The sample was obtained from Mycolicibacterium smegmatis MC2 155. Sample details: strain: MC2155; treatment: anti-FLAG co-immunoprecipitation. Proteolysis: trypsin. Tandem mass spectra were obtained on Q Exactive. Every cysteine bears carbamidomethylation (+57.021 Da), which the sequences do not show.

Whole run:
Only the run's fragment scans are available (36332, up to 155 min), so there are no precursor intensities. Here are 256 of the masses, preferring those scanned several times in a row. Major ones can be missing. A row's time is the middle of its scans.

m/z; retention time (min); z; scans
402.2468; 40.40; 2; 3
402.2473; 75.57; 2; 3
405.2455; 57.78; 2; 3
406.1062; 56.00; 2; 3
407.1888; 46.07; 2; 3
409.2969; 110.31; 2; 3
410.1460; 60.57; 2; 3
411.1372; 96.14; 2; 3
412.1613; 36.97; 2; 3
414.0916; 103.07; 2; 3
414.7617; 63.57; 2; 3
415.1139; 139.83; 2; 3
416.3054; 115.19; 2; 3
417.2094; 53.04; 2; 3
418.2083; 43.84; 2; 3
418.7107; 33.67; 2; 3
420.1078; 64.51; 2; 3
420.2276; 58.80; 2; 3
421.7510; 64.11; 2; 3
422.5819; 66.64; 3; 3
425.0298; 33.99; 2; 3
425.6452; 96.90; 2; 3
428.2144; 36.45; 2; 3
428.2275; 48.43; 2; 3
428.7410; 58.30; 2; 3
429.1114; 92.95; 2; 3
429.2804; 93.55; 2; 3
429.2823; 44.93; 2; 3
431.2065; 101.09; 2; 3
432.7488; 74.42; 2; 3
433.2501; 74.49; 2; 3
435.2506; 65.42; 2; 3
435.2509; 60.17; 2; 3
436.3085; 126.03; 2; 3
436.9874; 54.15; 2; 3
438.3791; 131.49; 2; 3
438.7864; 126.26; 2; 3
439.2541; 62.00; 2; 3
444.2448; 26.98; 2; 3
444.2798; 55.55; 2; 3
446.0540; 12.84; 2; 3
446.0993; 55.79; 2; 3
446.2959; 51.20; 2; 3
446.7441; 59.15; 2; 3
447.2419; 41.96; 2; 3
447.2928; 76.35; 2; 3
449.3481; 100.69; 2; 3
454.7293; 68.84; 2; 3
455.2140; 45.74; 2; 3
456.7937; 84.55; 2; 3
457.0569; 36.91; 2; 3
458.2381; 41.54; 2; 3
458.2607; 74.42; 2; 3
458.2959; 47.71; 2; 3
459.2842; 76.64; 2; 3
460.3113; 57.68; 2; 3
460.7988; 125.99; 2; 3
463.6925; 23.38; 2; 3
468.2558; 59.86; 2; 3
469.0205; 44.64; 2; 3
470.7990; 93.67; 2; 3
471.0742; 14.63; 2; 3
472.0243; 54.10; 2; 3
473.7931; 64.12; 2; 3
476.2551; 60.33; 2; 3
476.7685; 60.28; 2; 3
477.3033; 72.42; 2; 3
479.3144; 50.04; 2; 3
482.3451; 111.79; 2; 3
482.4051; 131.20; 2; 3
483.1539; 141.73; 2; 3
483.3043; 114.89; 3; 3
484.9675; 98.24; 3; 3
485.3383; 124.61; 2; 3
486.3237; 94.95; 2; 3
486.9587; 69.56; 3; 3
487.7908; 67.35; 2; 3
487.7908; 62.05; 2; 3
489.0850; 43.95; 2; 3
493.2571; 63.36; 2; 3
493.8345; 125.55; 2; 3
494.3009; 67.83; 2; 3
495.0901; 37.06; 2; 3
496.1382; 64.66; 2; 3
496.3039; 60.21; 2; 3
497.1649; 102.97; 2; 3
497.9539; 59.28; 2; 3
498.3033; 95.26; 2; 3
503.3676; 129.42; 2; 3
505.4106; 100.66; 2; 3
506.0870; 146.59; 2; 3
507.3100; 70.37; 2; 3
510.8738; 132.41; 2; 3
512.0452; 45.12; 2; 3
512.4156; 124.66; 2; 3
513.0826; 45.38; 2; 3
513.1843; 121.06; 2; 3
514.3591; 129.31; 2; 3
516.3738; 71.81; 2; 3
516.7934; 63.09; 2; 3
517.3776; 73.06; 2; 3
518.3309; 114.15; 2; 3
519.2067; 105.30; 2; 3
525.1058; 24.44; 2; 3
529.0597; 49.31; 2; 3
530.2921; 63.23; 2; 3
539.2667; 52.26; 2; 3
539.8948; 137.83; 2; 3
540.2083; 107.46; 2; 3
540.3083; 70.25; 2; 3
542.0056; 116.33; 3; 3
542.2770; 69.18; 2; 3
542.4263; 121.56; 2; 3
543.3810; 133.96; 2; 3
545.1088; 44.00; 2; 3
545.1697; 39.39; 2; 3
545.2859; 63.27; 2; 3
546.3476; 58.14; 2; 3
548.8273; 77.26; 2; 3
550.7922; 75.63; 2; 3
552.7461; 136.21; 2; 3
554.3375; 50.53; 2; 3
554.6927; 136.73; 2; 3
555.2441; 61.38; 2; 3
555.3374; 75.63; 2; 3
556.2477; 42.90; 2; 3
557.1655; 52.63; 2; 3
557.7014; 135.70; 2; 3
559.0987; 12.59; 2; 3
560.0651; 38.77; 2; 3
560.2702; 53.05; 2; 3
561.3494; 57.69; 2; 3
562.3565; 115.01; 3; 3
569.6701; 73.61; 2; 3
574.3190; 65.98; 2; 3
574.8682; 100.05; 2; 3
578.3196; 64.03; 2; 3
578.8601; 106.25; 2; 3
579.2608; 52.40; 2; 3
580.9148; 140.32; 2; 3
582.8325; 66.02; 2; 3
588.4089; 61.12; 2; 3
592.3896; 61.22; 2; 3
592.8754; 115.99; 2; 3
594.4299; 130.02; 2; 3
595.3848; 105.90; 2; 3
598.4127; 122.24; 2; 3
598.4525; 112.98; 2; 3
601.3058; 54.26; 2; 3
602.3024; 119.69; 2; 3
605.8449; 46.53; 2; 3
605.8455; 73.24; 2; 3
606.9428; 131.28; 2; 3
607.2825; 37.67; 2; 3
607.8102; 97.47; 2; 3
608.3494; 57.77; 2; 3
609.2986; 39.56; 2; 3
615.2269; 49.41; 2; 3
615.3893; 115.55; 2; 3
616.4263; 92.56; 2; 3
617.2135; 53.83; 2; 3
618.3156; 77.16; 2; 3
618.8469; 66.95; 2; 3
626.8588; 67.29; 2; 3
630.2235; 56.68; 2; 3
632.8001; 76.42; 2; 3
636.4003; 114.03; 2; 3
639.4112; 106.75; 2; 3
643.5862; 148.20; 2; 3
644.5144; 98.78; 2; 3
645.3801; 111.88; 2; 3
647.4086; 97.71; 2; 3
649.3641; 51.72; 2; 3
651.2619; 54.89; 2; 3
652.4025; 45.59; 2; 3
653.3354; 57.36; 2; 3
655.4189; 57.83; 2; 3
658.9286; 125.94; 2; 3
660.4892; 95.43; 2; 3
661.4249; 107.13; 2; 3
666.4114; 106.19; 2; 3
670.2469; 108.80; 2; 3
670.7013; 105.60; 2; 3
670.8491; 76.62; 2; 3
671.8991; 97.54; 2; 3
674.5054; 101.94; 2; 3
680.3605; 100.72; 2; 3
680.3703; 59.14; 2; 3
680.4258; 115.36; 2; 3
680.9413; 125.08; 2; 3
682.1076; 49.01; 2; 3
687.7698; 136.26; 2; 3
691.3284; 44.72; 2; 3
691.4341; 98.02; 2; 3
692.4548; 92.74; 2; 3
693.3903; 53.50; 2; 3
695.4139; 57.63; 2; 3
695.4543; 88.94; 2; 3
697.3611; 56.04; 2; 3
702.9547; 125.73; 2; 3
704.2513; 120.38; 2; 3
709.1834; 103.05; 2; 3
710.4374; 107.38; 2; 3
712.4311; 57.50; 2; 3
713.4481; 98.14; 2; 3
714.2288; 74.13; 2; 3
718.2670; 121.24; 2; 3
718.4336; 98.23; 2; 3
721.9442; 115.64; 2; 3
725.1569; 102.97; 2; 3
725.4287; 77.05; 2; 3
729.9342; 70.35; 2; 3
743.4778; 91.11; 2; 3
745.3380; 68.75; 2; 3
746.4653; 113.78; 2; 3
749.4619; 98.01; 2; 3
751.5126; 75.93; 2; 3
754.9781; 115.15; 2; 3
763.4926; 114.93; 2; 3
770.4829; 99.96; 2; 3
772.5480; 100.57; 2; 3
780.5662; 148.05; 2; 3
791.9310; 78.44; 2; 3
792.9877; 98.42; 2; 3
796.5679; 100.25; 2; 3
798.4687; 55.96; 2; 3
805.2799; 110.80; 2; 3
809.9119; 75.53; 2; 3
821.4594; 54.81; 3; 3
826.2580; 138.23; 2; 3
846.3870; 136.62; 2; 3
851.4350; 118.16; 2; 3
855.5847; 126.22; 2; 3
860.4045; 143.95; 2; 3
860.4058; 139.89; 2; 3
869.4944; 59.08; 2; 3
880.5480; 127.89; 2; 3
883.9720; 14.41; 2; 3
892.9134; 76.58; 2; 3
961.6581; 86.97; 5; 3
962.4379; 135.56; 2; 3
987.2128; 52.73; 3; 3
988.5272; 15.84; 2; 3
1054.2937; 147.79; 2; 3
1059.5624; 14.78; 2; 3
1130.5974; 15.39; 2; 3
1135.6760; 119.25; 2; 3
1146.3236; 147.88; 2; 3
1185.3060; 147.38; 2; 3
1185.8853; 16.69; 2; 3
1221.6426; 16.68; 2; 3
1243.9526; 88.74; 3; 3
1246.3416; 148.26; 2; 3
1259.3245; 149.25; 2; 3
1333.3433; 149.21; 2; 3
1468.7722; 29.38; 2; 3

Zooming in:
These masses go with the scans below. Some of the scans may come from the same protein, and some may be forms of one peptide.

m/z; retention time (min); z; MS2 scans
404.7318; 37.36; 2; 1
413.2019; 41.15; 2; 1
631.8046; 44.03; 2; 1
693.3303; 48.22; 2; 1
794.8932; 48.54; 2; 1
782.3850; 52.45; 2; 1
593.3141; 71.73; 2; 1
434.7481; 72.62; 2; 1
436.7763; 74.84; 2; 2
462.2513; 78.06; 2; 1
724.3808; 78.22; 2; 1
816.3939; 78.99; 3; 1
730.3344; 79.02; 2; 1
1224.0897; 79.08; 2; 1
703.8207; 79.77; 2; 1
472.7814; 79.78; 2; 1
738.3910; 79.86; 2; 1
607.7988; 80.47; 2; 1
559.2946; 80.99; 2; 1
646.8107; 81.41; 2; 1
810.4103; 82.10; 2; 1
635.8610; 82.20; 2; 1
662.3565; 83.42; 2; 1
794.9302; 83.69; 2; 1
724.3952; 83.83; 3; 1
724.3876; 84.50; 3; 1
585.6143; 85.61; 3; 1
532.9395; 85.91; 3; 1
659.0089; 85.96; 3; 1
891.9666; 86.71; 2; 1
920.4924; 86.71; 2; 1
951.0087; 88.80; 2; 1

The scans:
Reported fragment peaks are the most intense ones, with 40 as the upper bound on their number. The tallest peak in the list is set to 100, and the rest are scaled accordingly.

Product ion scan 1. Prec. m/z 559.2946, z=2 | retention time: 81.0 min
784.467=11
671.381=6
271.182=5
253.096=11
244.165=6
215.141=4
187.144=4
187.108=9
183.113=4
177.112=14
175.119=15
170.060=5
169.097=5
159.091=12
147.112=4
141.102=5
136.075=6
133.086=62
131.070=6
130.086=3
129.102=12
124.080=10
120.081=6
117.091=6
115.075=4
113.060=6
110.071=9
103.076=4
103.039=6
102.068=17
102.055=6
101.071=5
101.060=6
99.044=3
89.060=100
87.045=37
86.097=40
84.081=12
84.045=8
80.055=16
What it could be:
- WM[+15.9949]LSGPVGVR [0.90]
Peak identities: 86.10 imm. L/I, 175.12 y1, 159.09 imm. W, 784.47 y8, 671.38 y7

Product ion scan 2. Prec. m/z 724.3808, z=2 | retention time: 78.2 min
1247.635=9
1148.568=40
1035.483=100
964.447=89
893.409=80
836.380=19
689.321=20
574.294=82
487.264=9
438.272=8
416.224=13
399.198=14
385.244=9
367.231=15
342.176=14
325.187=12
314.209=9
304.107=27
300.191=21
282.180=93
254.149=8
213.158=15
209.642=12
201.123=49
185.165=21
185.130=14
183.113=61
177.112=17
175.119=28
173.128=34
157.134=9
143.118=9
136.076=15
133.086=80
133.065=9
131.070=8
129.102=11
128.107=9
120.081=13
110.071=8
What it could be:
- VTVIAAGFDSAGPSR [0.99]
Peak identities: 1035.48 y11, 282.18 b3-H2O, 964.45 y10, 574.29 y6, 893.41 y9, 183.11 b2-H2O, 201.12 b2, 1148.57 y12, 173.13 a2, 175.12 y1, 185.17 internal VI-CO, 300.19 b3, 689.32 y7, 213.16 internal VI, 185.13 internal IA, 342.18 y3-NH3, 399.20 y4-NH3, 120.08 imm. F, 416.22 y4, 385.24 internal TVIA, 314.21 internal TVI, 157.13 internal IA-CO, 487.26 y5, 1247.64 y13

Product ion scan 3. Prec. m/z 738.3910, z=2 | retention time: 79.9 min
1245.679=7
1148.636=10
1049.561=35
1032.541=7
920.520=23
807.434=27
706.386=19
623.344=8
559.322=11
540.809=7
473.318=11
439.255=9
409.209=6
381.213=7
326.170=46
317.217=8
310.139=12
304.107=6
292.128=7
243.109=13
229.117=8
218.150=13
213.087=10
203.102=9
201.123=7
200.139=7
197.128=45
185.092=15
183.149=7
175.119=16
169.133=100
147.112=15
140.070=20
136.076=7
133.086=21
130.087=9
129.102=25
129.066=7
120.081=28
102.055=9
What it could be:
- ETPVELTFNQVAK [0.99]
Peak identities: 169.13 internal PV-CO, 326.17 internal PVE, 197.13 internal PV, 1049.56 y9, 120.08 imm. F, 807.43 y7, 129.10 y1-H2O, 920.52 y8, 706.39 y6, 147.11 y1, 218.15 y2, 243.11 internal NQ, 310.14 b3-H2O, 559.32 y5, 213.09 b2-H2O, 1148.64 y10, 130.09 y1-NH3, 203.10 a2, 102.06 a1, 439.26 internal PVEL, 623.34 y11^2+, 317.22 y3, 229.12 internal VE, 201.12 y2-NH3, 1245.68 y11, 200.14 y2-H2O, 1032.54 y9-NH3, 409.21 b4-H2O

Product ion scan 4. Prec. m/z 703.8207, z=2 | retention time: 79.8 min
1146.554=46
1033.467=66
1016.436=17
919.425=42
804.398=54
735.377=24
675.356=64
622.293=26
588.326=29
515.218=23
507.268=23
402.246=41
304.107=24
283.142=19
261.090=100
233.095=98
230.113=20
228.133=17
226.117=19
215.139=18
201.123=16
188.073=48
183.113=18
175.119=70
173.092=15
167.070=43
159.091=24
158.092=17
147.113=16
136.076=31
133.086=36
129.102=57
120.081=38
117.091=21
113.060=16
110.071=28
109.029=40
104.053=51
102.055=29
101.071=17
What it could be:
- MELNDESWGAVR [0.99]
Peak identities: 261.09 b2, 233.10 a2, 175.12 y1, 1033.47 y9, 675.36 y6, 804.40 y7, 104.05 imm. M, 1146.55 y10, 919.43 y8, 402.25 y4, 588.33 y5, 102.06 imm. E, 159.09 imm. W, 158.09 y1-NH3, 228.13 internal LN, 1016.44 y9-NH3

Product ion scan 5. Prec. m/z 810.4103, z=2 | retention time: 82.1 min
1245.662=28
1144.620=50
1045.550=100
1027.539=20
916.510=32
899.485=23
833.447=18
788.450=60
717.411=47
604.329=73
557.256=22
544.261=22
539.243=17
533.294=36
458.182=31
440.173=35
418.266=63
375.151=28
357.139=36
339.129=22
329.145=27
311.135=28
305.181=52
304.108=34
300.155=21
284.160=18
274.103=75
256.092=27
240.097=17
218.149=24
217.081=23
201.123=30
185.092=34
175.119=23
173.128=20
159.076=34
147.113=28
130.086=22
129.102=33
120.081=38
What it could be:
- TGDTTVEQAIADLSAK [0.99]
Peak identities: 1045.55 y10, 274.10 b3, 604.33 y6, 418.27 y4, 788.45 y8, 305.18 y3, 1144.62 y11, 717.41 y7, 357.14 b4-H2O, 533.29 y5, 159.08 b2, 129.10 y1-H2O, 916.51 y9, 201.12 y2-NH3, 1245.66 y12, 147.11 y1, 311.14 internal EQA-H2O, 375.15 b4, 329.15 internal EQA, 256.09 b3-H2O, 218.15 y2, 899.49 y9-NH3, 217.08 internal DT, 130.09 y1-NH3, 557.26 b6-H2O, 300.16 internal IAD, 1027.54 y10-H2O

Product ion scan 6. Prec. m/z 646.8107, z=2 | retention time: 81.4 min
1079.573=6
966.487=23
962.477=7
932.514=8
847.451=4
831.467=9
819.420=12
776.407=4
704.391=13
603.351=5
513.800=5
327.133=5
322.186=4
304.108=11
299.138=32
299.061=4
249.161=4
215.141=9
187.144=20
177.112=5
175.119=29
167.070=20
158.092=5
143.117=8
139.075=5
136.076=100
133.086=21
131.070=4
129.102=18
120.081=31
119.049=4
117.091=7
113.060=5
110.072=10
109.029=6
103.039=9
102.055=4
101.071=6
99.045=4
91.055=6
What it could be:
- YYFDTTLVDR [0.99]
Peak identities: 136.08 imm. Y, 299.14 a2, 120.08 imm. F, 175.12 y1, 966.49 y8, 704.39 y6, 819.42 y7, 327.13 b2, 158.09 y1-NH3, 603.35 y5

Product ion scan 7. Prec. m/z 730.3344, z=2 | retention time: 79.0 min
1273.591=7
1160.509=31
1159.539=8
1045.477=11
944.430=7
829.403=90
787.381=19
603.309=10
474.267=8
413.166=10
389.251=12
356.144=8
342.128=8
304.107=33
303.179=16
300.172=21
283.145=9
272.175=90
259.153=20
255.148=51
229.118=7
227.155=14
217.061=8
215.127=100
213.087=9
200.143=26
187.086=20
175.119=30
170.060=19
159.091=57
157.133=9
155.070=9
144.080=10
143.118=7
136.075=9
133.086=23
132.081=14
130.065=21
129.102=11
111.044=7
What it could be:
- WLDTDPEEVAER [0.90]
Peak identities: 829.40 y7, 272.18 a2, 159.09 imm. W, 1160.51 y10, 175.12 y1, 300.17 b2, 1045.48 y9, 603.31 y5, 213.09 internal DP, 342.13 internal DPE, 356.14 internal PEE, 474.27 y4, 1273.59 y11, 229.12 internal LD, 944.43 y8

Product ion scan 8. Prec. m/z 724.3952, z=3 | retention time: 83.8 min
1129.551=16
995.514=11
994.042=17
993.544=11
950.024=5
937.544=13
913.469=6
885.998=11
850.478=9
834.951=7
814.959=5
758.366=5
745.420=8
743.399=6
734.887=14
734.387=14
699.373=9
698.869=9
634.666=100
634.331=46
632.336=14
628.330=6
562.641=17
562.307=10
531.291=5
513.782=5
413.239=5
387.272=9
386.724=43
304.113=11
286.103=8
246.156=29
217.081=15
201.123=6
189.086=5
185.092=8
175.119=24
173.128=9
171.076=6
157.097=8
What it could be:
- SPSQAAPRPAVISYLTVADAR at M+1 [0.99]
Peak identities: 246.16 y2, 175.12 y1, 994.04 y19^2+ M+1, 632.34 y6, 995.51 y9, 886.00 y17^2+, 993.54 y19^2+, 850.48 y16^2+, 157.10 a2, 185.09 b2, 745.42 y7, 531.29 y5, 950.02 y18^2+, 814.96 y15^2+

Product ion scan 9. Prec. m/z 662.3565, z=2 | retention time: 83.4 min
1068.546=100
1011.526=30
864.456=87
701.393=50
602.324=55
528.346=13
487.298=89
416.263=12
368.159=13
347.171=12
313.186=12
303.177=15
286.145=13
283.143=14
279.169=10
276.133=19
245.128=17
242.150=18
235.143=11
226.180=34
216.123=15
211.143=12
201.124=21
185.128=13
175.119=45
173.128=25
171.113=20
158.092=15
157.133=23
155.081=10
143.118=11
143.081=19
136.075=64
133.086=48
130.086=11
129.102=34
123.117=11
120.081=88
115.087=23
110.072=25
What it could be:
- AAIGFYVDALGAR [0.99]
Peak identities: 1068.55 y10, 487.30 y5, 120.08 imm. F, 864.46 y8, 136.08 imm. Y, 602.32 y6, 701.39 y7, 175.12 y1, 1011.53 y9, 115.09 a2, 157.13 internal AI-CO, 171.11 internal IG, 143.08 b2, 242.15 internal AIG, 158.09 y1-NH3, 303.18 y3, 368.16 internal GFY, 185.13 internal AI, 313.19 b4, 416.26 y4, 143.12 internal IG-CO

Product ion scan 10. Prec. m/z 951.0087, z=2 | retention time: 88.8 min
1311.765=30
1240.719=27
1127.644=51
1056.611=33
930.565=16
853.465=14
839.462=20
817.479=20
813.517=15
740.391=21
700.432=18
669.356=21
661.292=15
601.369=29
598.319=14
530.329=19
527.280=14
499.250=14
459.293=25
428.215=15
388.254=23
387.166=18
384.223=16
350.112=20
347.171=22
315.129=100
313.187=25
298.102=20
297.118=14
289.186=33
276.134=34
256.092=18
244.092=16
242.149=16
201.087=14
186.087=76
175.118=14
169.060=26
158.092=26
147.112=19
What it could be:
- NAEFQALADQIVAAAVAAK [0.99]
Peak identities: 315.13 b3, 186.09 b2, 1127.64 y12, 276.13 internal FQ, 289.19 y3, 1056.61 y11, 1311.77 y14, 601.37 y7, 1240.72 y13, 169.06 b2-NH3, 158.09 a2, 313.19 internal QAL, 459.29 y5, 388.25 y4, 347.17 internal FQA, 298.10 b3-NH3, 530.33 y6, 147.11 y1, 700.43 y8, 244.09 internal DQ, 242.15 internal QI, 384.22 internal QALA, 813.52 y9, 428.22 internal LADQ, 661.29 b6, 297.12 b3-H2O, 201.09 internal AE

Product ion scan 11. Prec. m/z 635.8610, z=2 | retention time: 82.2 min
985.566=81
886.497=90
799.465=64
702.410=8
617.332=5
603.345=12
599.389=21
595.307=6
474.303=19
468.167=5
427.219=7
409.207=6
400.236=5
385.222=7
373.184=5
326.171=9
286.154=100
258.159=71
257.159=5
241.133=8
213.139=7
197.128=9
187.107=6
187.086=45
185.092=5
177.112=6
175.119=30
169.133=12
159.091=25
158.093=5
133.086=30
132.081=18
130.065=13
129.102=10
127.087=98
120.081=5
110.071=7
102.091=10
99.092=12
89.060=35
What it could be:
- VWVSPVETVVR [0.99]
Peak identities: 286.15 b2, 886.50 y8, 985.57 y9, 258.16 a2, 799.47 y7, 175.12 y1, 159.09 imm. W, 474.30 y4, 169.13 internal PV-CO, 603.35 y5, 197.13 internal PV, 326.17 internal PVE, 702.41 y6, 385.22 b3, 427.22 internal PVET, 187.11 internal VS, 373.18 internal WVS, 400.24 y7^2+, 257.16 y2-NH3, 185.09 internal SP, 158.09 y1-NH3

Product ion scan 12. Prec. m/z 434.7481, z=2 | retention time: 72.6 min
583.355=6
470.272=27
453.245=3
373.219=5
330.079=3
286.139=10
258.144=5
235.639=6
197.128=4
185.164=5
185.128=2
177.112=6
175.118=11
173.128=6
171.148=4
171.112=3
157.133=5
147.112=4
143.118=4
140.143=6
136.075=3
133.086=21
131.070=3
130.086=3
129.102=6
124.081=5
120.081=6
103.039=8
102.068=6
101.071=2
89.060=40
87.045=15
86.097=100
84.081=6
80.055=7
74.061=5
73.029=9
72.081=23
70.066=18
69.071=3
What it could be:
- DGIIPPTR [0.95]
Peak identities: 86.10 imm. L/I, 470.27 y4, 70.07 imm. P, 175.12 y1, 286.14 b3, 583.36 y5, 235.64 y4^2+, 258.14 a3, 373.22 y3, 74.06 imm. T, 143.12 internal GI-CO, 453.25 y4-NH3, 171.11 internal GI

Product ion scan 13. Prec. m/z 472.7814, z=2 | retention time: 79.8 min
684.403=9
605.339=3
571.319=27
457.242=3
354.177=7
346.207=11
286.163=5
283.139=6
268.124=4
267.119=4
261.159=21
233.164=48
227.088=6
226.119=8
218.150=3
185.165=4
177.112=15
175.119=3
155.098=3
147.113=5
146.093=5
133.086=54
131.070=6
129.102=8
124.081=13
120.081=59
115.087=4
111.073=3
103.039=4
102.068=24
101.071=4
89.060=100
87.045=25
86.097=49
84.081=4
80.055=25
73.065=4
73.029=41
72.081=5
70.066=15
What it could be:
- FLLPQGAAK [0.99]
Peak identities: 120.08 imm. F, 86.10 imm. L/I, 233.16 a2, 571.32 y6, 261.16 b2, 70.07 imm. P, 346.21 y4, 684.40 y7, 129.10 y1-H2O, 354.18 internal PQGA, 283.14 internal PQG, 147.11 y1, 286.16 y6^2+, 84.08 imm. K-NH3, 101.07 imm. Q, 218.15 y2, 457.24 y5-NH3

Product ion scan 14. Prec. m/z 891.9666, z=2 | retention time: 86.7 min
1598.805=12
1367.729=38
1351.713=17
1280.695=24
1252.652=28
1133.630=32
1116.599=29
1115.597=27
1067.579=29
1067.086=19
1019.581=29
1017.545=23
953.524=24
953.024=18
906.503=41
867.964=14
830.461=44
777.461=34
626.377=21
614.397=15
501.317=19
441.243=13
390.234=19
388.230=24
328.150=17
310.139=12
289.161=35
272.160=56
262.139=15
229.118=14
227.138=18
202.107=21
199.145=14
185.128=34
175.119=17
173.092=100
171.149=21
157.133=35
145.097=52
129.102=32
What it could be:
- AIACSFNLEYLLVGGR [0.99]
Peak identities: 906.50 y8, 1367.73 y12, 289.16 y3, 157.13 a2, 777.46 y7, 185.13 b2, 1133.63 y10, 1116.60 y10-NH3, 1019.58 y9, 388.23 y4, 1280.70 y11, 501.32 y5, 175.12 y1, 614.40 y6, 1598.81 y14

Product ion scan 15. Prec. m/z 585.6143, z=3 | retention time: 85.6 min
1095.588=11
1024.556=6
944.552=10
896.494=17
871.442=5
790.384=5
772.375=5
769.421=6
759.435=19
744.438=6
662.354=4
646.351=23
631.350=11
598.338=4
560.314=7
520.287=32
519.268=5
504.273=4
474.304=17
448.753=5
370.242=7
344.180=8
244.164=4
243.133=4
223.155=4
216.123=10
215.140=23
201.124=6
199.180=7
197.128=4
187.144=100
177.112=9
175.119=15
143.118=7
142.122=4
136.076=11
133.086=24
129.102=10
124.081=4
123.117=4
What it could be:
- TLNM[+15.9949]NFFVHDPFTR [0.90]
Peak identities: 187.14 a2, 520.29 y4, 215.14 b2, 175.12 y1, 772.38 y6, 871.44 y7, 197.13 b2-H2O

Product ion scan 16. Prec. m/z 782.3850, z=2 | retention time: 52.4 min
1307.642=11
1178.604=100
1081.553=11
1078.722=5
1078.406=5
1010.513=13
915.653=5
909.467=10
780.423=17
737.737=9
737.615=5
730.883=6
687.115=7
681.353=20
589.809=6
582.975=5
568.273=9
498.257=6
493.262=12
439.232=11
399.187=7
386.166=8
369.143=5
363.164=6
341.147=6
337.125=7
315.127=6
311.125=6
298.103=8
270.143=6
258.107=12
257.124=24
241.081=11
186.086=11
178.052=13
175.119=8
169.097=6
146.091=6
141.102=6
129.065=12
What it could be:
- AGQEPATEVLEYTR [0.99]
Peak identities: 1178.60 y10, 257.12 b3, 681.35 y5, 780.42 y6, 1010.51 y8, 129.07 b2, 258.11 internal QE, 439.23 y3, 1081.55 y9, 186.09 internal GQ, 1307.64 y11, 909.47 y7, 568.27 y4, 386.17 b4, 175.12 y1, 399.19 internal EPAT, 589.81 y10^2+, 270.14 internal PAT, 498.26 internal PATEV, 315.13 internal GQE, 141.10 internal PA-CO, 169.10 internal PA, 369.14 b4-NH3

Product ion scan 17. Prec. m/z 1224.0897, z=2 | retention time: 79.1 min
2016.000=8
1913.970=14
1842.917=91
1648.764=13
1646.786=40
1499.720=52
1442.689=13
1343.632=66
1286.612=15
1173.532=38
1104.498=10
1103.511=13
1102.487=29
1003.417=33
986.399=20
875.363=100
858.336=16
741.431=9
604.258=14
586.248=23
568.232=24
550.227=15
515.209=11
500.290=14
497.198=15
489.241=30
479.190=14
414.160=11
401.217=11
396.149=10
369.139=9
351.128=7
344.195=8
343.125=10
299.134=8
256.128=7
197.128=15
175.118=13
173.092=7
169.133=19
What it could be:
- DGSTATAPVFGVGLAVQPCEGQER at M+1 [0.99]
Peak identities: 875.36 y7, 1842.92 y17, 1343.63 y12, 1499.72 y14, 1646.79 y15, 1173.53 y10, 1003.42 y8, 489.24 y4, 1102.49 y9, 586.25 b7-H2O, 986.40 y8-NH3, 169.13 internal PV-CO, 858.34 y7-NH3, 197.13 internal PV, 1286.61 y11, 1913.97 y18, 604.26 b7, 175.12 y1, 1442.69 y13, 414.16 b5-H2O, 401.22 internal PVFG, 515.21 b6-H2O, 343.13 b4-H2O, 344.20 internal PVF, 173.09 internal TA

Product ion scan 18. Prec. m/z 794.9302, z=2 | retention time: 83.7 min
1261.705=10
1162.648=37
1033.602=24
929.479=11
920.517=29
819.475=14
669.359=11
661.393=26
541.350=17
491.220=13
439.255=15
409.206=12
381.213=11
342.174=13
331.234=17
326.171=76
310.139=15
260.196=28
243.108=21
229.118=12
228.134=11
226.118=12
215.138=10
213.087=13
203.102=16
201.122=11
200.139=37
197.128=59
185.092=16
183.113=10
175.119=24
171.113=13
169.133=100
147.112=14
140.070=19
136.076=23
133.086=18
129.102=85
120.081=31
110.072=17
Relative to scan 3, this peptide measures about 113.08 Da heavier. Moved by the same mass: that scan's y1 to 260.20 (y2 here), y2 to 331.23 (y3 here), y6 to 819.48 (y7 here), y7 to 920.52 (y8 here), y8 to 1033.60 (y9 here).
What it could be:
- ETPVELTFNQVAKI [0.99]
Peak identities: 326.17 internal PVE, 1162.65 y10, 120.08 imm. F, 920.52 y8, 260.20 y2, 1033.60 y9, 331.23 y3, 203.10 a2, 439.26 internal PVEL, 310.14 b3-H2O, 819.48 y7, 342.17 internal NQV, 213.09 b2-H2O, 491.22 internal TFNQ, 409.21 b4-H2O, 1261.71 y11

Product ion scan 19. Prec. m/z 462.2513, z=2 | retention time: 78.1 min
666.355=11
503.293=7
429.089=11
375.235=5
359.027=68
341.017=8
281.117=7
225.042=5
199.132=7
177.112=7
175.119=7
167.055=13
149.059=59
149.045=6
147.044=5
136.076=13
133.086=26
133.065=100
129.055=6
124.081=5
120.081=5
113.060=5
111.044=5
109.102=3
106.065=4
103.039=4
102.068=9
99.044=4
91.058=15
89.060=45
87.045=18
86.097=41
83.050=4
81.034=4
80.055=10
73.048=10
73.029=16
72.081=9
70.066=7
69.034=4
What it could be:
- SGLYQSLR [0.90]
Peak identities: 86.10 imm. L/I, 136.08 imm. Y, 666.36 y5, 503.29 y4, 175.12 y1, 375.24 y3

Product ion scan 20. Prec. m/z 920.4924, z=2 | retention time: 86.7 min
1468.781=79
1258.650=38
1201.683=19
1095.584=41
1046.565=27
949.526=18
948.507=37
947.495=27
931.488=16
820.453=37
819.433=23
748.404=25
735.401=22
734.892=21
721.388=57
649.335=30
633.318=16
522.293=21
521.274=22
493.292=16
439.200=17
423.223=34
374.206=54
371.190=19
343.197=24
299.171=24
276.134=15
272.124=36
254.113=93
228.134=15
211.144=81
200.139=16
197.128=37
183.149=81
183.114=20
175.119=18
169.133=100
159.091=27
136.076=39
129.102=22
What it could be:
- SSPVPLYFQVAQVFEK at M+1 [0.99]
Peak identities: 169.13 internal PV-CO, 254.11 b3-H2O, 211.14 internal PL, 183.15 internal PL-CO, 1468.78 y12, 721.39 y6, 374.21 internal PLY, 1095.58 y9, 136.08 imm. Y, 1258.65 y10, 820.45 y7, 948.51 y8, 197.13 internal PV, 272.12 b3, 423.22 y3, 649.34 internal PLYFQ, 748.40 internal PLYFQV, 343.20 a4, 299.17 internal QVA, 521.27 internal PLYF, 129.10 y1-H2O, 522.29 y4, 734.89 y12^2+, 371.19 b4, 439.20 internal YFQ, 931.49 y8-NH3, 200.14 internal QV-CO, 633.32 y5-NH3, 276.13 internal FQ, 228.13 internal QV

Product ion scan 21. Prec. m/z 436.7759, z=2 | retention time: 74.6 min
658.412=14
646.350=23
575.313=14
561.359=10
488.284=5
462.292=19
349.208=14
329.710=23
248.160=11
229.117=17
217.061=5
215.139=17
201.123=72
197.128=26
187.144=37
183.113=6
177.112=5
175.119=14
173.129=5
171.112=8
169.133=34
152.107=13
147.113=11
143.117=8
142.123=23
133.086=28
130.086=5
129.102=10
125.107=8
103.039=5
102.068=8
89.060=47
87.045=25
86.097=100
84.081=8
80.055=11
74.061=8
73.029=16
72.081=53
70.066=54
What it could be:
- LTPVLTTK [0.99]
Peak identities: 86.10 imm. L/I, 70.07 imm. P, 72.08 imm. V, 187.14 a2, 197.13 b2-H2O, 329.71 y6^2+, 462.29 y4, 215.14 b2, 658.41 y6, 349.21 y3, 248.16 y2, 147.11 y1, 129.10 y1-H2O, 561.36 y5, 74.06 imm. T, 84.08 imm. K-NH3, 130.09 y1-NH3

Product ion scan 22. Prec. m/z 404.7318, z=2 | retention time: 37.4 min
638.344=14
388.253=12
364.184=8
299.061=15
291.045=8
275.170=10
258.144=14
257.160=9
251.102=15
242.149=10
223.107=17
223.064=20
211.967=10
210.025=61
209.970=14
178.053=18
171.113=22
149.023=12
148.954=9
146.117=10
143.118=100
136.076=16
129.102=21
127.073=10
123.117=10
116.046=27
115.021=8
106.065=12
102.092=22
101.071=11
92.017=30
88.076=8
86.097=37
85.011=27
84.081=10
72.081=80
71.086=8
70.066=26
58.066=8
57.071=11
What it could be:
- AVSYLQK [0.85]
Peak identities: 143.12 a2, 72.08 imm. V, 86.10 imm. L/I, 171.11 b2, 129.10 y1-H2O, 136.08 imm. Y, 638.34 y5, 258.14 b3, 388.25 y3, 101.07 imm. Q, 84.08 imm. K-NH3, 275.17 y2, 257.16 y2-H2O, 364.18 internal SYL

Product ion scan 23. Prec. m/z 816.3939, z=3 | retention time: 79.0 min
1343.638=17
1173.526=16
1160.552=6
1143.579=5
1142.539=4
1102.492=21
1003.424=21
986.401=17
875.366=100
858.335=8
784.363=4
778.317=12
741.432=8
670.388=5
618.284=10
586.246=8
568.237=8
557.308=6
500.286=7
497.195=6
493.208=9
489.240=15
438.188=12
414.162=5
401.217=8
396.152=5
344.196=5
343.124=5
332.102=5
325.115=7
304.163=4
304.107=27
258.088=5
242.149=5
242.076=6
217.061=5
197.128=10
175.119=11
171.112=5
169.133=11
What it could be:
- DGSTATAPVFGVGLAVQPCEGQER at M+1 [0.90]
Peak identities: 875.37 y7, 1003.42 y8, 1102.49 y9, 986.40 y8-NH3, 1343.64 y12, 1173.53 y10, 489.24 y4, 438.19 y7^2+, 778.32 y6, 169.13 internal PV-CO, 175.12 y1, 618.28 y5, 197.13 internal PV, 493.21 y8-H2O^2+, 401.22 internal PVFG, 586.25 b7-H2O, 858.34 y7-NH3, 500.29 internal PVFGV, 242.08 b3-H2O, 1160.55 b13, 557.31 internal PVFGVG, 258.09 internal PC, 414.16 b5-H2O, 343.12 b4-H2O, 171.11 internal GL, 242.15 internal GLA, 344.20 internal PVF, 1142.54 b13-H2O, 304.16 y2

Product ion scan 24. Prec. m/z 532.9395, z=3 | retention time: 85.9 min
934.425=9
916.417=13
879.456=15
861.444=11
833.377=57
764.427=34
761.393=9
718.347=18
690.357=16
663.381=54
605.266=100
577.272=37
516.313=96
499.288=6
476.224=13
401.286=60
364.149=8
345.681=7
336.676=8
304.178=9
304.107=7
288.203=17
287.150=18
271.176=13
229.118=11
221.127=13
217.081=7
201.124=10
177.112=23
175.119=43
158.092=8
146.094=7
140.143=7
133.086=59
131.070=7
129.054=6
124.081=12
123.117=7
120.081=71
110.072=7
What it could be:
- FRDGELDTFDLLR [0.99]
Peak identities: 605.27 b5, 516.31 y4, 120.08 imm. F, 401.29 y3, 833.38 b7, 663.38 y5, 175.12 y1, 577.27 a5, 764.43 y6, 718.35 b6, 287.15 b2-NH3, 288.20 y2, 690.36 a6, 879.46 y7, 916.42 b8-H2O, 271.18 y2-NH3, 476.22 b4, 861.44 y7-H2O, 229.12 internal LD, 201.12 internal LD-CO, 934.43 b8, 304.18 b2, 364.15 internal DTF, 158.09 y1-NH3, 217.08 internal DT, 499.29 y4-NH3

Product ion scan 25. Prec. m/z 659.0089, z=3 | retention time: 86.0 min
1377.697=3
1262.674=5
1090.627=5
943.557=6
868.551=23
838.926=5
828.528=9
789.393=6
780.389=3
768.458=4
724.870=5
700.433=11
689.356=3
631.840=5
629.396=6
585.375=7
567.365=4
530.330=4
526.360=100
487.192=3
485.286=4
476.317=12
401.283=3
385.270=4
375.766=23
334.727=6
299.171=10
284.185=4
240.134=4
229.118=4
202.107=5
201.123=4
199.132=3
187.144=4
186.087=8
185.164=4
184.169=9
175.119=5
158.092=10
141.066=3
What it could be:
- NALVEADGDFDKAVELLR [0.99]
Peak identities: 700.43 y6, 158.09 a2, 299.17 b3, 828.53 y7, 186.09 b2, 789.39 y14^2+, 943.56 y8, 629.40 y5, 724.87 y13^2+, 1090.63 y9, 175.12 y1, 838.93 y15^2+, 631.84 y11^2+, 1262.67 y11, 530.33 y4, 1377.70 y12, 401.28 y3, 689.36 y12^2+, 780.39 y14-H2O^2+

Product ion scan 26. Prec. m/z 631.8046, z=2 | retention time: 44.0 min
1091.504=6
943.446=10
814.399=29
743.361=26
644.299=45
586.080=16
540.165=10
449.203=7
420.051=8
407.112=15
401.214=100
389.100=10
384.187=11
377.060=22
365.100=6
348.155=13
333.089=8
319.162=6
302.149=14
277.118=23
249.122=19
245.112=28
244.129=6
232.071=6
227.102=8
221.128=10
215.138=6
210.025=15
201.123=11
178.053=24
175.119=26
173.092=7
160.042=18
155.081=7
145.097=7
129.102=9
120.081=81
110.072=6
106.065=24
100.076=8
What it could be:
- ATFEAVGADPER [0.99]
Peak identities: 401.21 y3, 120.08 imm. F, 644.30 y6, 814.40 y8, 743.36 y7, 175.12 y1, 277.12 internal FE, 249.12 internal TF, 302.15 b3-H2O, 348.16 internal FEA, 384.19 y3-NH3, 943.45 y9, 221.13 internal TF-CO, 227.10 internal PE, 145.10 a2, 449.20 b4, 173.09 b2, 155.08 b2-H2O

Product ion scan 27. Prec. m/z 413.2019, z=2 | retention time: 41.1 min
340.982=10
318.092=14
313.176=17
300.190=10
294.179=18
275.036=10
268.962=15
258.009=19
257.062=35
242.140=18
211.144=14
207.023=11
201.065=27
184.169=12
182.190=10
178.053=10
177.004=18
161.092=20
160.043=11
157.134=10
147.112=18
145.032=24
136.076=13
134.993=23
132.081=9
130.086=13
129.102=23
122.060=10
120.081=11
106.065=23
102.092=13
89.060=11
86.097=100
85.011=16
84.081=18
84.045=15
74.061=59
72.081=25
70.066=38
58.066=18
What it could be:
- TSDDIFK [0.90]
Peak identities: 86.10 imm. L/I, 74.06 a1, 129.10 y1-H2O, 161.09 a2, 147.11 y1, 294.18 y2, 84.08 imm. K-NH3, 318.09 internal SDD, 130.09 y1-NH3, 120.08 imm. F

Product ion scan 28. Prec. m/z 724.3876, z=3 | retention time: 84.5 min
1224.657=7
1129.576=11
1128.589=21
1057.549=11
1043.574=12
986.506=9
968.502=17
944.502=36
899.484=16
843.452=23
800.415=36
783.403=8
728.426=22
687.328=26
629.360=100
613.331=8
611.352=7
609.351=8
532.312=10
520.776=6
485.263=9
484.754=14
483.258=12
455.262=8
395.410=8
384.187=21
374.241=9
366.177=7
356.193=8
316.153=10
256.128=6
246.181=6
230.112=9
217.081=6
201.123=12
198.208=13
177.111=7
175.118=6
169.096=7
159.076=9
What it could be:
- KNEISDLVSAAVTDVPGTGAVK [0.99]
Peak identities: 629.36 y7, 800.42 b7, 944.50 y10, 687.33 b6, 843.45 y9, 728.43 y8, 384.19 internal PGTGA, 1128.59 b11, 968.50 b9-H2O, 899.48 b8, 484.75 b9-H2O^2+, 201.12 internal IS, 483.26 internal PGTGAV, 1043.57 y11, 1057.55 b10, 316.15 internal ISD, 532.31 y6, 986.51 b9, 374.24 y4, 485.26 b4, 230.11 internal SAA, 159.08 internal SA, 611.35 y7-H2O, 256.13 internal PGT, 217.08 internal TD, 246.18 y2

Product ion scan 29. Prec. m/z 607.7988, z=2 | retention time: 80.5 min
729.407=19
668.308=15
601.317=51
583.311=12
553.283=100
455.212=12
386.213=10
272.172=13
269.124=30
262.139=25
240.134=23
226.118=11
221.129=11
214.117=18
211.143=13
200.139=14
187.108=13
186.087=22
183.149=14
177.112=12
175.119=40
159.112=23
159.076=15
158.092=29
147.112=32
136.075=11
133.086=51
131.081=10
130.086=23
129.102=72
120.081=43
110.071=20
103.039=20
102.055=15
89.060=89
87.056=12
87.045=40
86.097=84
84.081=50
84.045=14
What it could be:
- NATFIDPSGHR [0.90]
Peak identities: 553.28 y5, 86.10 imm. L/I, 120.08 imm. F, 175.12 y1, 269.12 b3-H2O, 158.09 a2, 186.09 b2, 110.07 imm. H, 668.31 y6, 87.06 a1

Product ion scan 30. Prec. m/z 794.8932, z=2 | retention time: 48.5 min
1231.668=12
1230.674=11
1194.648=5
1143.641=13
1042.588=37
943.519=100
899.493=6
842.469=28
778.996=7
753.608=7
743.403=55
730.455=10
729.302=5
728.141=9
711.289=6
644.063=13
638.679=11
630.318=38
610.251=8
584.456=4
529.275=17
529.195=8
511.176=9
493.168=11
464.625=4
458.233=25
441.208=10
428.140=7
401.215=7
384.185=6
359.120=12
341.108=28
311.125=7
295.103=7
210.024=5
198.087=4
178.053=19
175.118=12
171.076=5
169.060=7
What it could be:
- EGGDSTVTVLTAGPER [0.99]
Peak identities: 943.52 y9, 743.40 y7, 630.32 y6, 1042.59 y10, 842.47 y8, 341.11 b4-H2O, 458.23 y4, 529.28 y5, 1143.64 y11, 1231.67 y12 M+1, 359.12 b4, 175.12 y1, 1230.67 y12, 441.21 y4-NH3, 529.20 b6-H2O, 401.22 y3, 169.06 b2-H2O, 428.14 b5-H2O, 384.19 y3-NH3, 729.30 b8-H2O

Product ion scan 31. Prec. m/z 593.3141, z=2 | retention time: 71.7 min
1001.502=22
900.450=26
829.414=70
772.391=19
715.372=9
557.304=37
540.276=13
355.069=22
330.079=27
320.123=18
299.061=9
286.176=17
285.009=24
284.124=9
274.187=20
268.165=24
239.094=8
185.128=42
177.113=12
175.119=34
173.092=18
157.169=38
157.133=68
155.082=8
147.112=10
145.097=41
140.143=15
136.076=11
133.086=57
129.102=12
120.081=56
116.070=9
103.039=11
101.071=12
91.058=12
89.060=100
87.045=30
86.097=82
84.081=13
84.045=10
What it could be:
- AITAGGGTPGEVR [0.99]
Peak identities: 86.10 imm. L/I, 829.41 y9, 157.13 a2, 185.13 b2, 145.10 internal TA-CO, 557.30 y5, 175.12 y1, 900.45 y10, 268.17 b3-H2O, 1001.50 y11, 274.19 y2, 772.39 y8, 173.09 internal TA, 286.18 b3, 540.28 y5-NH3, 84.05 imm. E-H2O, 715.37 y7, 284.12 internal PGE, 155.08 internal PG

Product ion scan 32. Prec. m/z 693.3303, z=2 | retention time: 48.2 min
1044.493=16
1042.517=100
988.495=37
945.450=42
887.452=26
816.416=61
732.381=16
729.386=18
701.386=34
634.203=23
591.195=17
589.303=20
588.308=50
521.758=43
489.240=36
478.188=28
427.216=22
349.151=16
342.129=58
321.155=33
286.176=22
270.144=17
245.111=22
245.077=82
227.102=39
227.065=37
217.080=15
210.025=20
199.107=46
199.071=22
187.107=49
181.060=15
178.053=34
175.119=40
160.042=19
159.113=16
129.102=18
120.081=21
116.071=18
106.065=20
What it could be:
- EDVPEDIVANER [0.99]
Peak identities: 1042.52 y9, 245.08 b2, 816.42 y7, 342.13 internal PED, 588.31 y5, 199.11 internal PE-CO, 521.76 y9^2+, 945.45 y8, 175.12 y1, 227.10 internal PE, 227.07 b2-H2O, 489.24 y4, 701.39 y6, 217.08 a2

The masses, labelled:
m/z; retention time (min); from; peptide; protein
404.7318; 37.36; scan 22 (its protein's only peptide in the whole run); AVSYLQK; Geranylgeranyl reductase (I7G7T9) (rests on one peptide)
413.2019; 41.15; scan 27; TSDDIFK; glnA
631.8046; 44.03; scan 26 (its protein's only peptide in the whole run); ATFEAVGADPER; rmlD (rests on one peptide)
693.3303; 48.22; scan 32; EDVPEDIVANER; tsf
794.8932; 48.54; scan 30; EGGDSTVTVLTAGPER; etfB
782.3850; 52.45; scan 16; AGQEPATEVLEYTR; GntR-family transcriptional regulator (I7FHZ3)
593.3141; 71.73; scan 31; AITAGGGTPGEVR; Glyoxalase family protein (A0QSB2)
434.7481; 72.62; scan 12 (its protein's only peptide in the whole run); DGIIPPTR; 3-oxoacyl-[acyl-carrier-protein] synthase 2 (A0R0B5) (rests on one peptide)
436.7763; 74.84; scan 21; LTPVLTTK; N-methylhydantoinase (I7GB01)
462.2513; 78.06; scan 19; SGLYQSLR; GntR-family transcriptional regulator (I7FHZ3)
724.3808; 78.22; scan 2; VTVIAAGFDSAGPSR; ftsZ
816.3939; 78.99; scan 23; DGSTATAPVFGVGLAVQPCEGQER at M+1; N-methylhydantoinase (I7GB01)
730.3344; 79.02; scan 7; WLDTDPEEVAER; N-methylhydantoinase (I7GB01)
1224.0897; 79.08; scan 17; DGSTATAPVFGVGLAVQPCEGQER at M+1; N-methylhydantoinase (I7GB01)
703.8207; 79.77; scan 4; MELNDESWGAVR; nusG
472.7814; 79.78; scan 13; FLLPQGAAK; nusG
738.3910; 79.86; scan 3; ETPVELTFNQVAK; nusG
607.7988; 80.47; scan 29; NATFIDPSGHR; Glyoxalase family protein (A0QSB2)
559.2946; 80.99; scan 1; WM[+15.9949]LSGPVGVR; Glyoxalase family protein (A0QSB2)
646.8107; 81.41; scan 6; YYFDTTLVDR; GntR-family transcriptional regulator (I7FHZ3)
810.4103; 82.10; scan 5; TGDTTVEQAIADLSAK; tsf
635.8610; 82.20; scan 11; VWVSPVETVVR; Nitrogen regulatory protein P-II (A0QV28)
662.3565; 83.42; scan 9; AAIGFYVDALGAR; Glyoxalase family protein (A0QSB2)
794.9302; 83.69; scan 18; ETPVELTFNQVAKI; nusG
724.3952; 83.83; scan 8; SPSQAAPRPAVISYLTVADAR at M+1; Glyoxalase family protein (A0QSB2)
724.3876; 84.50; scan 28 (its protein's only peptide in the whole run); KNEISDLVSAAVTDVPGTGAVK; Iron-sulfur cluster carrier protein (A0R2D0) (rests on one peptide)
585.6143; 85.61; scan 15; TLNM[+15.9949]NFFVHDPFTR; glnA
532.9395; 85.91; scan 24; FRDGELDTFDLLR; N-methylhydantoinase (I7GB01)
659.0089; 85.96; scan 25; NALVEADGDFDKAVELLR; tsf
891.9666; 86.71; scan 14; AIACSFNLEYLLVGGR; N-methylhydantoinase (I7GB01)
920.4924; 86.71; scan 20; SSPVPLYFQVAQVFEK at M+1; GntR-family transcriptional regulator (I7FHZ3)
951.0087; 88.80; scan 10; NAEFQALADQIVAAAVAAK; tsf

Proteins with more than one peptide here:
- Scans 1, 8, 9, 29 and 31: 5 peptides of Glyoxalase family protein (MSMEG_1417, A0QSB2). These scans cover residues 60-93, 174-194 and 270-282 of its 427 residues.
- Scans 3, 4, 13 and 18: 4 peptides of Transcription termination/antitermination protein NusG (nusG, A0QS44). These scans cover residues 154-165, 191-199 and 267-280 of its 280 residues.
- Scans 5, 10, 25 and 32: 4 peptides of Elongation factor Ts (tsf, A0QVB9). These scans cover residues 25-42, 82-100, 112-127 and 195-206 of its 275 residues.
- Scans 6, 16, 19 and 20: 4 peptides of GntR-family transcriptional regulator (MSMEI_4541, I7FHZ3). These scans cover residues 12-27, 101-114, 168-175 and 236-245 of its 245 residues.
- Scans 7, 14, 17, 21, 23 and 24: 5 peptides of N-methylhydantoinase (MSMEI_3878, I7GB01). These scans cover residues 366-381, 408-439 and 598-622 of its 656 residues.
- Scans 15 and 27: 2 peptides of Glutamine synthetase (glnA, A0R079). These scans cover residues 5-11 and 88-101 of its 478 residues.